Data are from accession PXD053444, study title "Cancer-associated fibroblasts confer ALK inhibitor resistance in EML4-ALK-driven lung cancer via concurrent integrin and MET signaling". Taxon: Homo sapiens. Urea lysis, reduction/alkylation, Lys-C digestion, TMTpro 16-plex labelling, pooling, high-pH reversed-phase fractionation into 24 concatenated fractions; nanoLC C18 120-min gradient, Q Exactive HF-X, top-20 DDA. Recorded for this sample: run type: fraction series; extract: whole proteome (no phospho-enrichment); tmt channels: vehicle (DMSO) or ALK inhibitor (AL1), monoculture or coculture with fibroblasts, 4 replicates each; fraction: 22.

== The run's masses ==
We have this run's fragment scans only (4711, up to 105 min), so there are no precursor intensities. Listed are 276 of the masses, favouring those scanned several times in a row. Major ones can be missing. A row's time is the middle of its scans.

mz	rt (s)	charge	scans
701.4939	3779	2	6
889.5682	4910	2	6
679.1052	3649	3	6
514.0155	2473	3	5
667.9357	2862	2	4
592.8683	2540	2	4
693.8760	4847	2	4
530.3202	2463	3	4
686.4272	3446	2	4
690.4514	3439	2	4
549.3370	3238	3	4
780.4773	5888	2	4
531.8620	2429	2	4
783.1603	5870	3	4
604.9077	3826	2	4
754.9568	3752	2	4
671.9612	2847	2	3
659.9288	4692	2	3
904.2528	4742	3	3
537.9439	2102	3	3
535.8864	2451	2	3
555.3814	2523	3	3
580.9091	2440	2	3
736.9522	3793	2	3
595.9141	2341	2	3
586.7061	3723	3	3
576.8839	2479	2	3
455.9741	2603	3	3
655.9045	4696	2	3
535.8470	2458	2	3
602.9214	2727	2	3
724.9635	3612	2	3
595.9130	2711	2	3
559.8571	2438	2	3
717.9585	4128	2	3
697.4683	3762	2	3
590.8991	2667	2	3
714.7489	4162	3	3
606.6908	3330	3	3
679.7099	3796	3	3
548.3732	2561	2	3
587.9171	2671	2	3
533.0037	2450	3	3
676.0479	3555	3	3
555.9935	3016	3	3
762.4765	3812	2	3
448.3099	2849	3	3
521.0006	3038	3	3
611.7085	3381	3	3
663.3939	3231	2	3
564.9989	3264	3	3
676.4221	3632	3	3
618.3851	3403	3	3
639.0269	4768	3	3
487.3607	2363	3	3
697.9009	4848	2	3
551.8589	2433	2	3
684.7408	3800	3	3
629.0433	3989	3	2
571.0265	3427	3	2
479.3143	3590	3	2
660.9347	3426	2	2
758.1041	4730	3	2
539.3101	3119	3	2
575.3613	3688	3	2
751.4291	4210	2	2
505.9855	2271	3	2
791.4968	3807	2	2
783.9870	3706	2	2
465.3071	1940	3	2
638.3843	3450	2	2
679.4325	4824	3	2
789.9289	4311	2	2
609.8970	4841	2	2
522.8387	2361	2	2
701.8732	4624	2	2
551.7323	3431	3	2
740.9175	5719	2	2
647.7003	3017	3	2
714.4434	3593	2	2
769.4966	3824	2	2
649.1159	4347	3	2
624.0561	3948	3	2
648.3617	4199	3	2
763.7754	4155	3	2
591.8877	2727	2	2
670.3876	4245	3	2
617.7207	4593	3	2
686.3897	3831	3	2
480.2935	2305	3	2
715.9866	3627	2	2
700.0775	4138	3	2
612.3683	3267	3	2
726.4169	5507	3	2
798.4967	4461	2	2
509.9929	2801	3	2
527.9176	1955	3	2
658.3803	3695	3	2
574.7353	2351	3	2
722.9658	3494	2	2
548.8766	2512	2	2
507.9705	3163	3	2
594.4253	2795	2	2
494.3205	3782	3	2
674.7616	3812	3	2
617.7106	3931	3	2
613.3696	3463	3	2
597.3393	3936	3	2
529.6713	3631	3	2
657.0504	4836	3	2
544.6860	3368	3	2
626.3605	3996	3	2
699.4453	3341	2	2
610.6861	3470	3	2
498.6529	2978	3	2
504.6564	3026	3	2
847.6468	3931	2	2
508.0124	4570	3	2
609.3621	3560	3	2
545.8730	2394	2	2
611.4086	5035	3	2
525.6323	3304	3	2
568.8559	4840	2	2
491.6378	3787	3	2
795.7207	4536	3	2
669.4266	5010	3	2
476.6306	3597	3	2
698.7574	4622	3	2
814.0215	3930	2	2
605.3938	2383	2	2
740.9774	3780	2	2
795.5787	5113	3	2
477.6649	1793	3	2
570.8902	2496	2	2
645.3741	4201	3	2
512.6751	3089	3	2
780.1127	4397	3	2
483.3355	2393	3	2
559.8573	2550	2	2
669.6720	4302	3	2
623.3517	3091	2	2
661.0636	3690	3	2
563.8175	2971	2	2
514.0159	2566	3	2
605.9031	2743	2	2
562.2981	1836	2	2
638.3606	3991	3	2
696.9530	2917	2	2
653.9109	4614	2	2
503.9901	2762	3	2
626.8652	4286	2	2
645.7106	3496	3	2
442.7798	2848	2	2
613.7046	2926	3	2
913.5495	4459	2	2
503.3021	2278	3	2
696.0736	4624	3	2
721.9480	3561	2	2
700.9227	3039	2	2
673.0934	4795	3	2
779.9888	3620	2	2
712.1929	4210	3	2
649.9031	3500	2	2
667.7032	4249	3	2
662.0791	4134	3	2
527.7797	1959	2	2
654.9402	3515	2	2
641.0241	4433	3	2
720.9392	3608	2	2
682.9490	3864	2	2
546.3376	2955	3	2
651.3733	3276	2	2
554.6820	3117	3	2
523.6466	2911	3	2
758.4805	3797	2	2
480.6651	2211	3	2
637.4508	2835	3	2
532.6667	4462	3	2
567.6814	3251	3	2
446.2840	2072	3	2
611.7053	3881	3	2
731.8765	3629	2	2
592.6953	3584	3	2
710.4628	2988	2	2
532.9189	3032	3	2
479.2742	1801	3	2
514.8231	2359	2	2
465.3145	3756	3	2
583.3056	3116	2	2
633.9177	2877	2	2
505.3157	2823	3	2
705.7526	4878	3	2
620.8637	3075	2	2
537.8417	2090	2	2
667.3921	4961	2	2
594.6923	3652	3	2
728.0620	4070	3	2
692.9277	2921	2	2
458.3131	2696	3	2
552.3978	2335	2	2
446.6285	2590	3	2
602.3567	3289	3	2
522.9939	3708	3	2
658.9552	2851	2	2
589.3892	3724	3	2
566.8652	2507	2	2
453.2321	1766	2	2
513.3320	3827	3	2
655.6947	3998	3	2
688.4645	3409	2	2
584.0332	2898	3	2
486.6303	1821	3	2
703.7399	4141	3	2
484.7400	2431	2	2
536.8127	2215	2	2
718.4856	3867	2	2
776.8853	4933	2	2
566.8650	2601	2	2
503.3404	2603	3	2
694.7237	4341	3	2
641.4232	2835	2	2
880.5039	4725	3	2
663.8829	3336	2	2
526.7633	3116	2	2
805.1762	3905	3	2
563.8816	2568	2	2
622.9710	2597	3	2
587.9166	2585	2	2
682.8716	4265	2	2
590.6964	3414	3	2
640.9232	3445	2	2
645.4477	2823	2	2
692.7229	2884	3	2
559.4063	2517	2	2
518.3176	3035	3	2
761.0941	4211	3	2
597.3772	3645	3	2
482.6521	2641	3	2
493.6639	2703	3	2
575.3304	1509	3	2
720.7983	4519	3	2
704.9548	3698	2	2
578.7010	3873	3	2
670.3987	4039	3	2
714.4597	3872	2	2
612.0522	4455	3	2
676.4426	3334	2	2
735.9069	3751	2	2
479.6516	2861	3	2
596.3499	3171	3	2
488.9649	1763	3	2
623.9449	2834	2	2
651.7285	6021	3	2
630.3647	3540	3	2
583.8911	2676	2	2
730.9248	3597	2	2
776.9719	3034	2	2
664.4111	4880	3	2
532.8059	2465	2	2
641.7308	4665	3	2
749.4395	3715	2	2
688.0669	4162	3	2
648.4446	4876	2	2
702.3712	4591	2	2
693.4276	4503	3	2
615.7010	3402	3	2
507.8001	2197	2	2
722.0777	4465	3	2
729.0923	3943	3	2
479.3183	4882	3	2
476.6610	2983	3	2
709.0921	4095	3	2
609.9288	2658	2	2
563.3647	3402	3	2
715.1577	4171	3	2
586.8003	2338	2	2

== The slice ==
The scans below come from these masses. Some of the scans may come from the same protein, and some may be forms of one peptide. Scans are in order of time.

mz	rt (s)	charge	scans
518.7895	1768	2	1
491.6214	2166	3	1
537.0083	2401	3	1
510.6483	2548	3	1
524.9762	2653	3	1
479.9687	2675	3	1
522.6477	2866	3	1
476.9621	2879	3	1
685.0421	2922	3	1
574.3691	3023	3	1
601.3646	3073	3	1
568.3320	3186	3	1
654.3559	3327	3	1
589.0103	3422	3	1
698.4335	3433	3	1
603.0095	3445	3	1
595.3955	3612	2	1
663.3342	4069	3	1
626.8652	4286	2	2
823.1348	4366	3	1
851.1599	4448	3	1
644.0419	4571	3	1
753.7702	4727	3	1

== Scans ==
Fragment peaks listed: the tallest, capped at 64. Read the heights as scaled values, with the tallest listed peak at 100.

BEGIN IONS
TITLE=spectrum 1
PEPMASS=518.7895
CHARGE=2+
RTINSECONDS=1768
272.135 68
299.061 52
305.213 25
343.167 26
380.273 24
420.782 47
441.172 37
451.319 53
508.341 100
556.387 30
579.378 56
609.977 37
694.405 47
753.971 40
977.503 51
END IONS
Fragment ions:
508.341 y2+
451.319 y1+
694.405 y4+
343.167 b3+
305.213 cleaved tag
Candidate: (ac)-SGREGGK(tmtpro)
P(correct): 95%
Alternative assignments: none in contention
Source protein: Translation machinery-associated protein 7 (TMA7, Q9Y2S6)

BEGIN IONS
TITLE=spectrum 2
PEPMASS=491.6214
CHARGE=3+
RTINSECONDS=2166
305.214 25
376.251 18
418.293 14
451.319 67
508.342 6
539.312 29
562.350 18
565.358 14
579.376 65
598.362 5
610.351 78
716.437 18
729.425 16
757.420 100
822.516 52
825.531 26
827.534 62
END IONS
Fragment ions:
757.420 b4+
610.351 b3+
451.319 y1+
579.376 y2+
539.312 b2+
305.214 cleaved tag
716.437 y3+
562.350 y2-NH3+
376.251 b1+
729.425 a4+
Candidate: (tmtpro)-AYAFHQK(tmtpro)
P(correct): 99%
Alternative assignments: none in contention
Source protein: SH2 domain-containing protein 4A (SH2D4A, Q9H788)

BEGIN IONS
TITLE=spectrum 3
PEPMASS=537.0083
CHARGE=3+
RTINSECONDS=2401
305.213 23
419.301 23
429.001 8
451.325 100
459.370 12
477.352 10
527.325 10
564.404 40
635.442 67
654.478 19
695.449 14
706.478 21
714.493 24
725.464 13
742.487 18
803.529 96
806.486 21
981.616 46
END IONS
Fragment ions:
451.325 y1+
803.529 y5+
635.442 y3+
981.616 b7-CH4SO+
564.404 y2+
305.213 cleaved tag
706.478 y4+
806.486 b4+
742.487 b4-CH4SO+
Candidate: (tmtpro)-RM(ox)VVPAALK(tmtpro)
P(correct): 99%
Alternative assignments: none in contention
Source protein: Large ribosomal subunit protein uL13 (RPL13A, P40429) (or a close relative)

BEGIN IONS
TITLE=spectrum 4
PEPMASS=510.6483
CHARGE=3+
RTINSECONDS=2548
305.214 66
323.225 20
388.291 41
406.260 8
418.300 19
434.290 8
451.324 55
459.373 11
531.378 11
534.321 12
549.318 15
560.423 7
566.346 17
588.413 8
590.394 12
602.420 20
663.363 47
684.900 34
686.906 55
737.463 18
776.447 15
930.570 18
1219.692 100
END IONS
Fragment ions:
305.214 cleaved tag
451.324 y1+
663.363 b3+
737.463 y3-NH3+
776.447 b4+
534.321 b2+
590.394 y2-NH3+
434.290 y4++
406.260 b1+
Candidate: (tmtpro)-TQELFRK(tmtpro)
P(correct): 98%
Alternative assignments: none in contention
Source protein: Eukaryotic translation initiation factor 4 gamma 3 (EIF4G3, O43432)

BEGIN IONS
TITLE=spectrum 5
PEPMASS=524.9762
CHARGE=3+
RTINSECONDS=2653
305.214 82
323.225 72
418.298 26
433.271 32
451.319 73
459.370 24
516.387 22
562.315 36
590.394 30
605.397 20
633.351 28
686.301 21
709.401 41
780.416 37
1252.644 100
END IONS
Fragment ions:
305.214 cleaved tag
451.319 y1+
780.416 b4+
562.315 b2+
433.271 b1+
590.394 y2-NH3+
633.351 b3+
Candidate: (tmtpro)-QEAFWRK(tmtpro)
P(correct): 90%
Alternative assignments: none in contention
Source protein: Arginine/serine-rich protein PNISR (PNISR, Q8TF01)

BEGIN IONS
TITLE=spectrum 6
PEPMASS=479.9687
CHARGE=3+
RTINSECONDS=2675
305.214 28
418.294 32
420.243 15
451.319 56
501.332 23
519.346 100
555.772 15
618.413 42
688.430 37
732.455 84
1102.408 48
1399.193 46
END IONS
Fragment ions:
519.346 b2+
732.455 b4+
451.319 y1+
618.413 b3+
688.430 y4-H2O+
418.294 b1+
305.214 cleaved tag
501.332 b2-H2O+
Candidate: (tmtpro)-LTVNPGTK(tmtpro)
P(correct): 99%
Alternative assignments: none in contention
Source protein: Poly [ADP-ribose] polymerase 1 (PARP1, P09874)

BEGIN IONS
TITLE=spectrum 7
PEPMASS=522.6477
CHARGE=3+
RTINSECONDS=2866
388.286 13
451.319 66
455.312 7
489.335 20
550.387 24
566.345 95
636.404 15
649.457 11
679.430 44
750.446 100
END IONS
Fragment ions:
750.446 b4+
566.345 y2+
451.319 y1+
679.430 y3+
489.335 b2+
636.404 b3+
Candidate: (tmtpro)-ALFNHIDK(tmtpro)
P(correct): 99%
Alternative assignments: none in contention
Source protein: RNA polymerase II-associated protein 3 (RPAP3, Q9H6T3)

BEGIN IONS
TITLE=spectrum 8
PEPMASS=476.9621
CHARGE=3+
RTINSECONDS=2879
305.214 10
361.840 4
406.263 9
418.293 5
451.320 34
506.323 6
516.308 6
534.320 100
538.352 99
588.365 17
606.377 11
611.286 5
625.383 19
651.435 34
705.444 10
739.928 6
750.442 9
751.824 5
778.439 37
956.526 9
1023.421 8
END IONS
Fragment ions:
534.320 b2+
538.352 y2+
778.439 b4+
651.435 y3+
451.320 y1+
305.214 cleaved tag
406.263 b1+
750.442 a4+
506.323 a2+
516.308 b2-H2O+
Candidate: (tmtpro)-TQPFISK(tmtpro)
P(correct): 98%
Alternative assignments: none in contention
Source protein: Signal recognition particle subunit SRP54 (SRP54, P61011)

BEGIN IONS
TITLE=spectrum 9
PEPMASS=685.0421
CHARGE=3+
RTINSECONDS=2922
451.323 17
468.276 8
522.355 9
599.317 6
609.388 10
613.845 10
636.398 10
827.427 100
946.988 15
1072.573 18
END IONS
Fragment ions:
827.427 b4+
451.323 y1+
613.845 y8++
609.388 y3+
522.355 y2+
468.276 b1+
599.317 b2+
Candidate: (tmtpro)-YMLDC(cam)RTSLSAK(tmtpro)
P(correct): 99%
Alternative assignments: none in contention
Source protein: Non-selective voltage-gated ion channel VDAC3 (VDAC3, Q9Y277)

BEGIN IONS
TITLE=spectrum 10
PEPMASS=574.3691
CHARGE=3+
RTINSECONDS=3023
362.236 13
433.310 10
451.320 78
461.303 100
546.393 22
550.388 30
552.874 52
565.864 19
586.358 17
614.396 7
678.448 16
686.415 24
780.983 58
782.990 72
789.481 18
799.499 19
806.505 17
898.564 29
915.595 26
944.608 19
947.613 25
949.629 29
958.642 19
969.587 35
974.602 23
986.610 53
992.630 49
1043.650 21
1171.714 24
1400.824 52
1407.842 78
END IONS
Fragment ions:
451.320 y1+
550.388 y2+
898.564 b5-NH3+
915.595 b5+
686.415 b3-NH3+
1171.714 b7+
1043.650 b6+
799.499 b4-NH3+
789.481 y4-NH3+
806.505 y4+
586.358 b7++
678.448 y3+
433.310 y1-H2O+
Candidate: (tmtpro)-IREIVQQVK(tmtpro)
P(correct): 98%
Alternative assignments: none in contention
Source protein: Insulin-like growth factor 2 mRNA-binding protein 2 (IGF2BP2, Q9Y6M1)

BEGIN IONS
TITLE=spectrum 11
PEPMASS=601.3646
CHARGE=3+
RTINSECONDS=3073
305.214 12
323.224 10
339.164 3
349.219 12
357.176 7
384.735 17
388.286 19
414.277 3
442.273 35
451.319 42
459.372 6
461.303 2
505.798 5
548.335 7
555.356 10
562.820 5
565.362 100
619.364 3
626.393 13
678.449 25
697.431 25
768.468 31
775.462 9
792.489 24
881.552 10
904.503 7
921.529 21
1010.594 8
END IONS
Fragment ions:
565.362 y2+
451.319 y1+
442.273 b1+
768.468 b5+
678.449 y3+
697.431 b4+
792.489 y4+
921.529 y5+
384.735 b5++
626.393 b3+
305.214 cleaved tag
349.219 b4++
881.552 b6+
555.356 b2+
775.462 y4-NH3+
1010.594 b7+
357.176 internal-LEN
904.503 y5-NH3+
548.335 y2-NH3+
505.798 b7++
562.820 b8++
339.164 internal-LEN-H2O
414.277 a1+
619.364 b9++
Candidate: (tmtpro)-HLAAALENLNK(tmtpro)
P(correct): 99%
Alternative assignments: none in contention
Source protein: WASH complex subunit 5 (WASHC5, Q12768)

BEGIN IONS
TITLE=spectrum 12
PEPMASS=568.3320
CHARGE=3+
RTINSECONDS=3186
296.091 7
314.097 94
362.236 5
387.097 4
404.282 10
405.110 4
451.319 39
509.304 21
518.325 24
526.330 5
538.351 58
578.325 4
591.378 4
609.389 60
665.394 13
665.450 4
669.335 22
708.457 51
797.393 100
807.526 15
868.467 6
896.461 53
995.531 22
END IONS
Fragment ions:
797.393 b4+
609.389 y3+
538.351 y2+
896.461 b5+
708.457 y4+
451.319 y1+
669.335 b3+
995.531 b6+
509.304 b2+
807.526 y5+
868.467 a5+
362.236 b1+
591.378 y3-H2O+
Candidate: (tmtpro)-GFC(cam)QVVVASK(tmtpro)
P(correct): 99%
Alternative assignments: none in contention
Source protein: Solute carrier family 12 member 4 (SLC12A4, Q9UP95)

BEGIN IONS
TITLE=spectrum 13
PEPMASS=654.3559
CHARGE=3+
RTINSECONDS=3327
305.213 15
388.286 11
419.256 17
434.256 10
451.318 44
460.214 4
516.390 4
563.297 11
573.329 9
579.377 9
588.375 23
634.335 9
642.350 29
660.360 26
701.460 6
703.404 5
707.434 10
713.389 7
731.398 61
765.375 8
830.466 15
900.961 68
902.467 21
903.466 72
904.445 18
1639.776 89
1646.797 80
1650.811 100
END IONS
Fragment ions:
903.466 b5-H2O+
451.318 y1+
904.445 b5-NH3+
305.213 cleaved tag
563.297 b2+
434.256 b1+
707.434 y3+
634.335 b3+
579.377 y2+
765.375 b4+
Candidate: (tmtpro)-EEAMRWFQQK(tmtpro)
P(correct): 95%
Alternative assignments: none in contention
Source protein: Large ribosomal subunit protein uL5 (RPL11, P62913)

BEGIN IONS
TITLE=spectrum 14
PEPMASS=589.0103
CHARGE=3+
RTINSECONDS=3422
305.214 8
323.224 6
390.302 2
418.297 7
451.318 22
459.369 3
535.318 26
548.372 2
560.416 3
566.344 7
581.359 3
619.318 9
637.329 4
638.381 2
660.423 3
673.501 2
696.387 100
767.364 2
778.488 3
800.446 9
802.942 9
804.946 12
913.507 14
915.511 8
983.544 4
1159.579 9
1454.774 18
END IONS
Fragment ions:
696.387 b3+
535.318 y6++
451.318 y1+
800.446 y4+
305.214 cleaved tag
418.297 b1+
566.344 y2+
581.359 b2+
390.302 a1+
Candidate: (tmtpro)-LYDLRSFDK(tmtpro)
P(correct): 99%
Alternative assignments: none in contention
Source protein: WD repeat-containing protein 82 (WDR82, Q6UXN9)

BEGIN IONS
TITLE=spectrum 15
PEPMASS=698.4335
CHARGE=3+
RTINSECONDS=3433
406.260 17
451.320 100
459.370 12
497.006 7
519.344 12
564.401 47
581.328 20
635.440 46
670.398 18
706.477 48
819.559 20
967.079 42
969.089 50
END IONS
Fragment ions:
451.320 y1+
706.477 y4+
564.401 y2+
635.440 y3+
819.559 y5+
581.328 b8++
406.260 b1+
519.344 b2+
Candidate: (tmtpro)-TIAARNTEILAALK(tmtpro)
P(correct): 99%
Alternative assignments: none in contention
Source protein: Protein MON2 homolog (MON2, Q7Z3U7)

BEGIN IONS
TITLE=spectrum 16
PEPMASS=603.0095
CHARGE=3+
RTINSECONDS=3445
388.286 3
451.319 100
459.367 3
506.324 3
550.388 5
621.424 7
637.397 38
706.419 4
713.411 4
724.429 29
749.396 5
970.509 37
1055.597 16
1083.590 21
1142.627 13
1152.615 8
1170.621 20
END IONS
Fragment ions:
451.319 y1+
637.397 y2+
970.509 b9+
724.429 y3+
1083.590 b10+
1170.621 b11+
1055.597 a10+
1142.627 a11+
1152.615 b11-H2O+
713.411 b6+
706.419 y3-H2O+
Candidate: VGTLWREAGLSWK(tmtpro)
P(correct): 85%
Alternative assignments: none in contention
Source protein: Eukaryotic translation initiation factor 4 gamma 1 (EIF4G1, Q04637)

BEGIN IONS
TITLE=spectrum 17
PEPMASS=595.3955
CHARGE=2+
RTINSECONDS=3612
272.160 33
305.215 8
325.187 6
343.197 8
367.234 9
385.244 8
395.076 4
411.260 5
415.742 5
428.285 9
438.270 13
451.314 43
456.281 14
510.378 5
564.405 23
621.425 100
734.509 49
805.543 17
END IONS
Fragment ions:
621.425 y3+
734.509 y4+
451.314 y1+
272.160 b3+
564.405 y2+
805.543 y5+
456.281 b5+
438.270 b5-H2O+
428.285 a5+
367.234 b4-H2O+
385.244 b4+
305.215 cleaved tag
Candidate: SALLALGLK(tmtpro)
P(correct): 99%
Alternative assignments: none in contention
Source protein: Splicing factor 3A subunit 3 (SF3A3, Q12874)

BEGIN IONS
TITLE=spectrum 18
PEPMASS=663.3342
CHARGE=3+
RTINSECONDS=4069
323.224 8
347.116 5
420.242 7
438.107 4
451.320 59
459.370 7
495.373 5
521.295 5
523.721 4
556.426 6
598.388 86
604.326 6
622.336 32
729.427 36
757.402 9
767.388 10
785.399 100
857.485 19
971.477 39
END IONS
Fragment ions:
785.399 b4+
598.388 y2+
451.320 y1+
971.477 b5+
729.427 y3+
622.336 b3+
857.485 y4+
767.388 b4-H2O+
757.402 a4+
420.242 b1+
604.326 b3-H2O+
347.116 internal-WC(cam)
521.295 b2+
Candidate: (tmtpro)-DTTYWC(cam)QMFK(tmtpro)
P(correct): 99%
Alternative assignments: none in contention
Source protein: DBH-like monooxygenase protein 1 (MOXD1, Q6UVY6)

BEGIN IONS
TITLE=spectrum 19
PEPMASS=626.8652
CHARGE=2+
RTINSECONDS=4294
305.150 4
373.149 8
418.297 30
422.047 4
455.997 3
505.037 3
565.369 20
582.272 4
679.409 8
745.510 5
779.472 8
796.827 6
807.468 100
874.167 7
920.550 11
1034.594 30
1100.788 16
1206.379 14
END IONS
Fragment ions:
807.468 b4+
1034.594 b6+
418.297 b1+
565.369 b2+
920.550 b5+
679.409 b3+
779.472 a4+
Candidate: (tmtpro)-LFNQINIS
P(correct): 98%
Alternative assignments: none in contention
Source protein: COP9 signalosome complex subunit 5 (COPS5, Q92905)

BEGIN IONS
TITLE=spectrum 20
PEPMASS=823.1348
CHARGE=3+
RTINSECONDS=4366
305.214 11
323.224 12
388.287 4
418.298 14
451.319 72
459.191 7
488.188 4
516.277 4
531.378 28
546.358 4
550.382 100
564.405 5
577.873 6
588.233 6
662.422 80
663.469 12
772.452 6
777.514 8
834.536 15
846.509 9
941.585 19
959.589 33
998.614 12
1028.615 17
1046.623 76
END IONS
Fragment ions:
550.382 y2+
662.422 b3+
1046.623 b7+
451.319 y1+
959.589 b6+
531.378 b2+
941.585 b6-H2O+
1028.615 b7-H2O+
834.536 y5+
418.298 b1+
663.469 y3+
305.214 cleaved tag
846.509 b5+
777.514 y4+
459.191 internal-PTME
588.233 internal-PTMEE
Candidate: (tmtpro)-ILMPSLSPTMEEGNIVK(tmtpro)
P(correct): 99%
Alternative assignments: none in contention
Source protein: Pyruvate dehydrogenase protein X component, mitochondrial (PDHX, O00330)

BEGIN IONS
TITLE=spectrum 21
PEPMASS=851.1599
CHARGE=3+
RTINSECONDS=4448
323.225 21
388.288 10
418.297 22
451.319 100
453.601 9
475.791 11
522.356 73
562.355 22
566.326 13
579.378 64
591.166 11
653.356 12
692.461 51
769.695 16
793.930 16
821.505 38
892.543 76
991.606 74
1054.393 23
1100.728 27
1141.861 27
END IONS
Fragment ions:
451.319 y1+
892.543 y5+
991.606 y6+
579.378 y2+
692.461 y3+
821.505 y4+
562.355 y2-NH3+
418.297 b1+
Candidate: (tmtpro)-LLC(cam)EHQFTIIVAELQK(tmtpro) picked at isotope +1
P(correct): 90%
Alternative assignments: none in contention
Source protein: Nuclear pore complex protein Nup155 (NUP155, O75694)

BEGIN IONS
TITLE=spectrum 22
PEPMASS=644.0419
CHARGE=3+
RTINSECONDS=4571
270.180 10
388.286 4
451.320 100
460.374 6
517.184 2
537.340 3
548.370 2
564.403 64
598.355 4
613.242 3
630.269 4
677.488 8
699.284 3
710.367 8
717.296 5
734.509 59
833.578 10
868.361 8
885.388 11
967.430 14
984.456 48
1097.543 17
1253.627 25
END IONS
Fragment ions:
451.320 y1+
564.403 y2+
734.509 y4+
984.456 b10+
1253.627 b13+
1097.543 b11+
967.430 b10-NH3+
885.388 b9+
270.180 internal-IVG
833.578 y5+
677.488 y3+
868.361 b9-NH3+
717.296 b7+
630.269 b6+
699.284 b7-H2O+
613.242 b6-NH3+
537.340 internal-PAVIVG
517.184 b5+
Candidate: NAGNC(cam)LSPAVIVGLLK(tmtpro)
P(correct): 99%
Alternative assignments: none in contention
Source protein: D-3-phosphoglycerate dehydrogenase (PHGDH, O43175)

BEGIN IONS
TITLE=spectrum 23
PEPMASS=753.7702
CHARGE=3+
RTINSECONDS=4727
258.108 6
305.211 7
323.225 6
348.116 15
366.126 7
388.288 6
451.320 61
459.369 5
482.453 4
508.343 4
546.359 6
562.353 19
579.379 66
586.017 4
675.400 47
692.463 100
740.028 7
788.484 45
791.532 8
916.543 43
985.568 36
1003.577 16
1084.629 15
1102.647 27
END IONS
Fragment ions:
692.463 y3+
579.379 y2+
451.320 y1+
675.400 b3+
788.484 b4+
916.543 b5+
985.568 b6-H2O+
1102.647 b7+
562.353 y2-NH3+
1003.577 b6+
1084.629 b7-H2O+
791.532 y4+
258.108 internal-QE
546.359 b2+
Candidate: (tmtpro)-LQELQSVYDSVLQK(tmtpro) picked at isotope +1
P(correct): 99%
Alternative assignments: none in contention
Source protein: Nesprin-1 (SYNE1, Q8NF91)

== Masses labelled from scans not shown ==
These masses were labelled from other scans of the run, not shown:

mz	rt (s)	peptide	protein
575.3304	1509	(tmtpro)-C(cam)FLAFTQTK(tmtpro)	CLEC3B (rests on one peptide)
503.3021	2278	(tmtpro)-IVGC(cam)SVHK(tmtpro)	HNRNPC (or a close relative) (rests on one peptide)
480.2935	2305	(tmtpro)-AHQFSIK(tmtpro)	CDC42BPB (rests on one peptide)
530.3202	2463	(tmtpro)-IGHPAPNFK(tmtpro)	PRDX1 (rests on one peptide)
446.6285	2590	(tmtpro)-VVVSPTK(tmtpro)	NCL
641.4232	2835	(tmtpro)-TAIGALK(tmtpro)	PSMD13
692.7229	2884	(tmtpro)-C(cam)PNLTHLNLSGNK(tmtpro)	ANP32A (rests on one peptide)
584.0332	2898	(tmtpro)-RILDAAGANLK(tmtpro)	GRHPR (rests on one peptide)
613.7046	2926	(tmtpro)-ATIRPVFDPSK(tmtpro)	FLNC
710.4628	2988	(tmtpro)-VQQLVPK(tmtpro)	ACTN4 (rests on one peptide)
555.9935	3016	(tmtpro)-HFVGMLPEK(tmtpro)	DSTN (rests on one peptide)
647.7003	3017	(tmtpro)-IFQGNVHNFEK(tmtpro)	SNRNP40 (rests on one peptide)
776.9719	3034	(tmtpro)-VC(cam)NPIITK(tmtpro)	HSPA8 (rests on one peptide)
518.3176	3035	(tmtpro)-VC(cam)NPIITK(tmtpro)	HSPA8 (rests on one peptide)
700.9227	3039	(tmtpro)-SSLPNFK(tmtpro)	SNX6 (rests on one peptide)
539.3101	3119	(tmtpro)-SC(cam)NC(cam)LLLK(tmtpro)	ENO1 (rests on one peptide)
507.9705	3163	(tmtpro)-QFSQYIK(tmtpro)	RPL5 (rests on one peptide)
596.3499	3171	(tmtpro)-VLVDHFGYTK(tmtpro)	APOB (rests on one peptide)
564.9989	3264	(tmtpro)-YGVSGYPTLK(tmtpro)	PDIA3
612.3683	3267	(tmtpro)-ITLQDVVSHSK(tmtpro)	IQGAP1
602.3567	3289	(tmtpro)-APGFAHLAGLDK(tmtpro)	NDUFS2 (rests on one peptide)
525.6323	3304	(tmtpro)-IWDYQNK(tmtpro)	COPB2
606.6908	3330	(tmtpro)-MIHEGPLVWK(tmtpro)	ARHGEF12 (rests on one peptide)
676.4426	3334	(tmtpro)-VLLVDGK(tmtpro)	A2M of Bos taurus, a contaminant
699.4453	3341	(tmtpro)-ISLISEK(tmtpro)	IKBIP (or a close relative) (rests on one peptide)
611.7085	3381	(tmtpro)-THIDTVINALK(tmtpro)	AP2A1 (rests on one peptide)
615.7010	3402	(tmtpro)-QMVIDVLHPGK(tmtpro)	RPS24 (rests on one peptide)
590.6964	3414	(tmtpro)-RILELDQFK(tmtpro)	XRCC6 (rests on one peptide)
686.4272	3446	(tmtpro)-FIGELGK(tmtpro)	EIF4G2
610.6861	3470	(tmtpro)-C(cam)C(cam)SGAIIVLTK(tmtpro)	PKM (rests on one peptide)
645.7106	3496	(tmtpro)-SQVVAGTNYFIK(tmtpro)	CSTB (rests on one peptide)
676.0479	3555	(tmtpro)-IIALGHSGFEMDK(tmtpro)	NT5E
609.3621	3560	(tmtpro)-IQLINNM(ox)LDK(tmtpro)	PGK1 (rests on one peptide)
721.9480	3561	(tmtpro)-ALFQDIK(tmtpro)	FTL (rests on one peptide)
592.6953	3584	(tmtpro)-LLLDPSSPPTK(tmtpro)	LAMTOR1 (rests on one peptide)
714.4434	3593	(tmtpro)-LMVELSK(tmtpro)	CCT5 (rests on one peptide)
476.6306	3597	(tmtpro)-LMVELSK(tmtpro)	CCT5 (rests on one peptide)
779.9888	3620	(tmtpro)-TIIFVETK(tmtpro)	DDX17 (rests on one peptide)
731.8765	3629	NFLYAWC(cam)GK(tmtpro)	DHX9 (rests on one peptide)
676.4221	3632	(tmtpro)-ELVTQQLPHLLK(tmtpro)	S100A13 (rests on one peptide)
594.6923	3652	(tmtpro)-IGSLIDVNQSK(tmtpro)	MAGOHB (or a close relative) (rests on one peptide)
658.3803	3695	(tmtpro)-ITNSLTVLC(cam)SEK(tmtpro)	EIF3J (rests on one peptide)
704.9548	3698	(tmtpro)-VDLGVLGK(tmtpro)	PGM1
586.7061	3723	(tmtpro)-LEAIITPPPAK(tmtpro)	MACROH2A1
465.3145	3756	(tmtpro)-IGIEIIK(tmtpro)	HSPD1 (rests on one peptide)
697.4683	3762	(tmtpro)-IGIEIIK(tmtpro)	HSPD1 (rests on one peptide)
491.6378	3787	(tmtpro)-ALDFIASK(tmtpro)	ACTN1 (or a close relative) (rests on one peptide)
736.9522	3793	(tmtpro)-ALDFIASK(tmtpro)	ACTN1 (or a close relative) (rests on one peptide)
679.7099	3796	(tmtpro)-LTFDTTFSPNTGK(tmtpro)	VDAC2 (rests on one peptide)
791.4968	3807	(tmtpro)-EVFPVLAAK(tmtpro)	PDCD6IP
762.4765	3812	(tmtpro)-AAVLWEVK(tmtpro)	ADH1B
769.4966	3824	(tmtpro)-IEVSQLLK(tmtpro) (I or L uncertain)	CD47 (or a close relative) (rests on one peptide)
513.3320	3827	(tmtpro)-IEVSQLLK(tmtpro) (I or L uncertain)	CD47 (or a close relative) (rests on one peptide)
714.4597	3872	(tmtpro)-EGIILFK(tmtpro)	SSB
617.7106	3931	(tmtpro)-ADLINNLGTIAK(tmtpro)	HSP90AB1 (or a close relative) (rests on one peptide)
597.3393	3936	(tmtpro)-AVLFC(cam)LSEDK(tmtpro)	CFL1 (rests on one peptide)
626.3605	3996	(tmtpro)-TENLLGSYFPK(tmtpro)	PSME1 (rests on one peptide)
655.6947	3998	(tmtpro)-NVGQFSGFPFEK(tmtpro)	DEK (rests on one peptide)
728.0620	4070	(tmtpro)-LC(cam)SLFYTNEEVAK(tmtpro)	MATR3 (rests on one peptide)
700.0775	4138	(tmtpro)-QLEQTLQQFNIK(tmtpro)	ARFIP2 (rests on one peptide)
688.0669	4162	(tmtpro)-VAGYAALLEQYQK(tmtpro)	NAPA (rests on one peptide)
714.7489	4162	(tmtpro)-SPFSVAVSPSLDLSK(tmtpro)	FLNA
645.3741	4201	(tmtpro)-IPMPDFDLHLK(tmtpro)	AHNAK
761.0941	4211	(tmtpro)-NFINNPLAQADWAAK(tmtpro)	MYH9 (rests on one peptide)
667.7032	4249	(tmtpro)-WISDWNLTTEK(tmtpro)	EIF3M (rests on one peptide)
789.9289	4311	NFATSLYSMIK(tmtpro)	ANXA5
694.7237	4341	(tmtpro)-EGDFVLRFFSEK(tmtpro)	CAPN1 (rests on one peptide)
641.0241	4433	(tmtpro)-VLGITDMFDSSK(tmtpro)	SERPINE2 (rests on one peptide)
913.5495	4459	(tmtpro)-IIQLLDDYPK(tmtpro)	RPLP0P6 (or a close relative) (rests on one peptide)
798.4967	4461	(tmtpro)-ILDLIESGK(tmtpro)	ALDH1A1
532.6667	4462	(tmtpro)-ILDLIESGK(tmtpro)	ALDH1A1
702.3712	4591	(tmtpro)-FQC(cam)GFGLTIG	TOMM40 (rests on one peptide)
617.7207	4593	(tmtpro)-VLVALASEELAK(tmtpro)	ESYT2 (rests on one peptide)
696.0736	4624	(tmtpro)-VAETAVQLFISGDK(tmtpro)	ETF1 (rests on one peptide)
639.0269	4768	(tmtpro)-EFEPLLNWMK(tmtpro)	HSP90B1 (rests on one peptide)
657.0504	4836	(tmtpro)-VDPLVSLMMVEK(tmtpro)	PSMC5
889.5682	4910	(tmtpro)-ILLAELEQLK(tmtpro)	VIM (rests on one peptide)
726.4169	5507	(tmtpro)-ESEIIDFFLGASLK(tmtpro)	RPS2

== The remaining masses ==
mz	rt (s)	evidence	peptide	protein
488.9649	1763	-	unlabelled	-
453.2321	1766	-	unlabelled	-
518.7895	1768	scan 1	(ac)-SGREGGK(tmtpro)	TMA7
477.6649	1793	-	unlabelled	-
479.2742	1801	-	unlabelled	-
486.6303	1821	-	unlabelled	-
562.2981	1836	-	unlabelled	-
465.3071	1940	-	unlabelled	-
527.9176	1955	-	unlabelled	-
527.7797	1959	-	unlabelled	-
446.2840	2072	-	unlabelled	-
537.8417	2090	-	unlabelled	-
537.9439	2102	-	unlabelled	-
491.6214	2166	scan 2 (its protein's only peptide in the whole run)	(tmtpro)-AYAFHQK(tmtpro)	SH2D4A (rests on one peptide)
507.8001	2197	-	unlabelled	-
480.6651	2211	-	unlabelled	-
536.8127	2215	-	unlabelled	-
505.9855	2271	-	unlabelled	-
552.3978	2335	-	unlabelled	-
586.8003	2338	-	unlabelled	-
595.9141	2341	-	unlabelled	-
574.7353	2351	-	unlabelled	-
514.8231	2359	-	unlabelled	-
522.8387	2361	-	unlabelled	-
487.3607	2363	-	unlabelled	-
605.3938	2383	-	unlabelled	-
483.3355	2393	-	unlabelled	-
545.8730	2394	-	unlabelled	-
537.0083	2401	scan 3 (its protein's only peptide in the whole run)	(tmtpro)-RM(ox)VVPAALK(tmtpro)	RPL13A (or a close relative) (rests on one peptide)
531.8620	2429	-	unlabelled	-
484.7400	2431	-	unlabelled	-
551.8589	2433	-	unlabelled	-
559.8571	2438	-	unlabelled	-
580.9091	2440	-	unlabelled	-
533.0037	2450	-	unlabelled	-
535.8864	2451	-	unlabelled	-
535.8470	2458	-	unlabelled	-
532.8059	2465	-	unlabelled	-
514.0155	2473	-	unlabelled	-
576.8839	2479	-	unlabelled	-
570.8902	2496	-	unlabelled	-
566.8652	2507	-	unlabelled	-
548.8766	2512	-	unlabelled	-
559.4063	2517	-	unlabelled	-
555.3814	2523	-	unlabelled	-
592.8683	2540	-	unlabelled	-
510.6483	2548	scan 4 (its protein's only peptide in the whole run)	(tmtpro)-TQELFRK(tmtpro)	EIF4G3 (rests on one peptide)
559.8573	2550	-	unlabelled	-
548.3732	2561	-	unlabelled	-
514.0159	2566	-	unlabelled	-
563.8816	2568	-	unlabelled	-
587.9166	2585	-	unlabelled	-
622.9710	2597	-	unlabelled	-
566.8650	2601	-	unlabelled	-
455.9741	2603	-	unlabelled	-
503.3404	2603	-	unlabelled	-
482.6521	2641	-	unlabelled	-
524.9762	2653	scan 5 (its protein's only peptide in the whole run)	(tmtpro)-QEAFWRK(tmtpro)	PNISR (rests on one peptide)
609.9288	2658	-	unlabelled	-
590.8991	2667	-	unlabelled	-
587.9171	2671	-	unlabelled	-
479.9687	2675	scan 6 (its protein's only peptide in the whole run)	(tmtpro)-LTVNPGTK(tmtpro)	PARP1 (rests on one peptide)
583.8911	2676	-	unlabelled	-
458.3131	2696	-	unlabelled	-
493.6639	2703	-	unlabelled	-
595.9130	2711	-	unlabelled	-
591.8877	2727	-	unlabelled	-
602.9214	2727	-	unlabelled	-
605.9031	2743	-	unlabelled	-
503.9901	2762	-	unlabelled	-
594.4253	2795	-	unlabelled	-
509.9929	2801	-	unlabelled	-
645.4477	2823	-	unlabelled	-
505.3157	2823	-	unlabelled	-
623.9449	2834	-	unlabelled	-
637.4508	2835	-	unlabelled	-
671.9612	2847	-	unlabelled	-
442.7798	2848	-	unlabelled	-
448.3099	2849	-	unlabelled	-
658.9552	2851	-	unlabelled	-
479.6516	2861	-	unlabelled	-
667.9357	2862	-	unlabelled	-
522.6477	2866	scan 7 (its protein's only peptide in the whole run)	(tmtpro)-ALFNHIDK(tmtpro)	RPAP3 (rests on one peptide)
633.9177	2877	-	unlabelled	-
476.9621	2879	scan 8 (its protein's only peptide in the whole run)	(tmtpro)-TQPFISK(tmtpro)	SRP54 (rests on one peptide)
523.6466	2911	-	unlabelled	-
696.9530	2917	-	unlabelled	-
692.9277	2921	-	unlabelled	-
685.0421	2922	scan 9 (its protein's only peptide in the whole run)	(tmtpro)-YMLDC(cam)RTSLSAK(tmtpro)	VDAC3 (rests on one peptide)
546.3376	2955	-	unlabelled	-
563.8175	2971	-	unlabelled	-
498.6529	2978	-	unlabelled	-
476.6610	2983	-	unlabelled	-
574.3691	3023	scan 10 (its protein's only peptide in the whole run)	(tmtpro)-IREIVQQVK(tmtpro)	IGF2BP2 (rests on one peptide)
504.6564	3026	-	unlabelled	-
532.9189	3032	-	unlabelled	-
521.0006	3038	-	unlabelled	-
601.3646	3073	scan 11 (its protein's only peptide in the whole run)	(tmtpro)-HLAAALENLNK(tmtpro)	WASHC5 (rests on one peptide)
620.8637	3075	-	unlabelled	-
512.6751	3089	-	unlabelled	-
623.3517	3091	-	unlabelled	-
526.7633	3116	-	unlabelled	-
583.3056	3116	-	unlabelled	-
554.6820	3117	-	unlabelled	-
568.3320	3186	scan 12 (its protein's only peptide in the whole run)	(tmtpro)-GFC(cam)QVVVASK(tmtpro)	SLC12A4 (rests on one peptide)
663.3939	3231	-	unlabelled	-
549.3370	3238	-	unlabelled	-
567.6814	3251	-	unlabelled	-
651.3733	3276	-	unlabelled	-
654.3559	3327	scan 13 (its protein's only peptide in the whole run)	(tmtpro)-EEAMRWFQQK(tmtpro)	RPL11 (rests on one peptide)
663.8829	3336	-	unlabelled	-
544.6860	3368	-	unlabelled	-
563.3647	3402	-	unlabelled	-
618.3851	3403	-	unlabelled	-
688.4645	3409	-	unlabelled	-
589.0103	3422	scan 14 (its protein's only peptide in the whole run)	(tmtpro)-LYDLRSFDK(tmtpro)	WDR82 (rests on one peptide)
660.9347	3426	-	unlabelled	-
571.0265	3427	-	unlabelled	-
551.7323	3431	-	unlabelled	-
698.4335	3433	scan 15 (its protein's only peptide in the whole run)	(tmtpro)-TIAARNTEILAALK(tmtpro)	MON2 (rests on one peptide)
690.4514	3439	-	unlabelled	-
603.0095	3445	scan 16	VGTLWREAGLSWK(tmtpro)	EIF4G1
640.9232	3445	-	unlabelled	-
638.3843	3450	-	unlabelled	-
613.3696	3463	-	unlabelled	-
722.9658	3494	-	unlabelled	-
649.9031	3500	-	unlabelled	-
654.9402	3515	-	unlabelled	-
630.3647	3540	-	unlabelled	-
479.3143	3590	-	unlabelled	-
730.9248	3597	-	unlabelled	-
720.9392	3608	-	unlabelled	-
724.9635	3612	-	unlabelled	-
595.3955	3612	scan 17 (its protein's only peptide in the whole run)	SALLALGLK(tmtpro)	SF3A3 (rests on one peptide)
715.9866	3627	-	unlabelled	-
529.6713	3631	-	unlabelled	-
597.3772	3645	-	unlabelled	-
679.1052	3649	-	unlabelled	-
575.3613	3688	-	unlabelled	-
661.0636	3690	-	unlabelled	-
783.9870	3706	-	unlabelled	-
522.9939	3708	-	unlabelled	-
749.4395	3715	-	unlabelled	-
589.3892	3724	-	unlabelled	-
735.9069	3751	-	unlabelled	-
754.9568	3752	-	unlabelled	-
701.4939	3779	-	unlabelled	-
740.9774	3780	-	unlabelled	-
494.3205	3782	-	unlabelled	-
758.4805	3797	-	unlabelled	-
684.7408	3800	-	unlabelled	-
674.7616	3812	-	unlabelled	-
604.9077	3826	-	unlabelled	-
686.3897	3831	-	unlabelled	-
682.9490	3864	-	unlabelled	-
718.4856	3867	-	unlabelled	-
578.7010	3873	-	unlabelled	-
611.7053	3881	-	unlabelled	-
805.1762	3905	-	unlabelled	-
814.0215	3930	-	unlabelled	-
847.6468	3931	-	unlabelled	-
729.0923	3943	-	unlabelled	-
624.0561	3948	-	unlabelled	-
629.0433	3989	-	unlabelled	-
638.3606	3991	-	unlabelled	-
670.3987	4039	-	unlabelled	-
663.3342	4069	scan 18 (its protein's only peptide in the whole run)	(tmtpro)-DTTYWC(cam)QMFK(tmtpro)	MOXD1 (rests on one peptide)
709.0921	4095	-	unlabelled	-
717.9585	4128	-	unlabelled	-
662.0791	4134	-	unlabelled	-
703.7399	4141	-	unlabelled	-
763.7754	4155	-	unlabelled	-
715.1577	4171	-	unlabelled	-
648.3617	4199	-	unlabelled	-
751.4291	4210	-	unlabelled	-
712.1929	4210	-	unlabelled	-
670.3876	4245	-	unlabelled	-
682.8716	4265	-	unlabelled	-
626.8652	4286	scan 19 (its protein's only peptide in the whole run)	(tmtpro)-LFNQINIS	COPS5 (rests on one peptide)
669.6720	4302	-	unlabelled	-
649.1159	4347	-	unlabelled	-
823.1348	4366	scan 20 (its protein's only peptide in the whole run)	(tmtpro)-ILMPSLSPTMEEGNIVK(tmtpro)	PDHX (rests on one peptide)
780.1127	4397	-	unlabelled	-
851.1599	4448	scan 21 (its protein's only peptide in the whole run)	(tmtpro)-LLC(cam)EHQFTIIVAELQK(tmtpro) picked at isotope +1	NUP155 (rests on one peptide)
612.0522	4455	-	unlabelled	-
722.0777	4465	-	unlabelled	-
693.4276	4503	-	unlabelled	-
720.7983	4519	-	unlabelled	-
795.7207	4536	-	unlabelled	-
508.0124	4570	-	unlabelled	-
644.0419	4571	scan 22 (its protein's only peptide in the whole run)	NAGNC(cam)LSPAVIVGLLK(tmtpro)	PHGDH (rests on one peptide)
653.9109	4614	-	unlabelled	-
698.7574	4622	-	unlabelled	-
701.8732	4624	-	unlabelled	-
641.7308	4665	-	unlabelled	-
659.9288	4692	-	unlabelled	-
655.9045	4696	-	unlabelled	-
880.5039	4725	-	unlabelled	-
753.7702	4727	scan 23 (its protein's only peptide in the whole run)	(tmtpro)-LQELQSVYDSVLQK(tmtpro) picked at isotope +1	SYNE1 (rests on one peptide)
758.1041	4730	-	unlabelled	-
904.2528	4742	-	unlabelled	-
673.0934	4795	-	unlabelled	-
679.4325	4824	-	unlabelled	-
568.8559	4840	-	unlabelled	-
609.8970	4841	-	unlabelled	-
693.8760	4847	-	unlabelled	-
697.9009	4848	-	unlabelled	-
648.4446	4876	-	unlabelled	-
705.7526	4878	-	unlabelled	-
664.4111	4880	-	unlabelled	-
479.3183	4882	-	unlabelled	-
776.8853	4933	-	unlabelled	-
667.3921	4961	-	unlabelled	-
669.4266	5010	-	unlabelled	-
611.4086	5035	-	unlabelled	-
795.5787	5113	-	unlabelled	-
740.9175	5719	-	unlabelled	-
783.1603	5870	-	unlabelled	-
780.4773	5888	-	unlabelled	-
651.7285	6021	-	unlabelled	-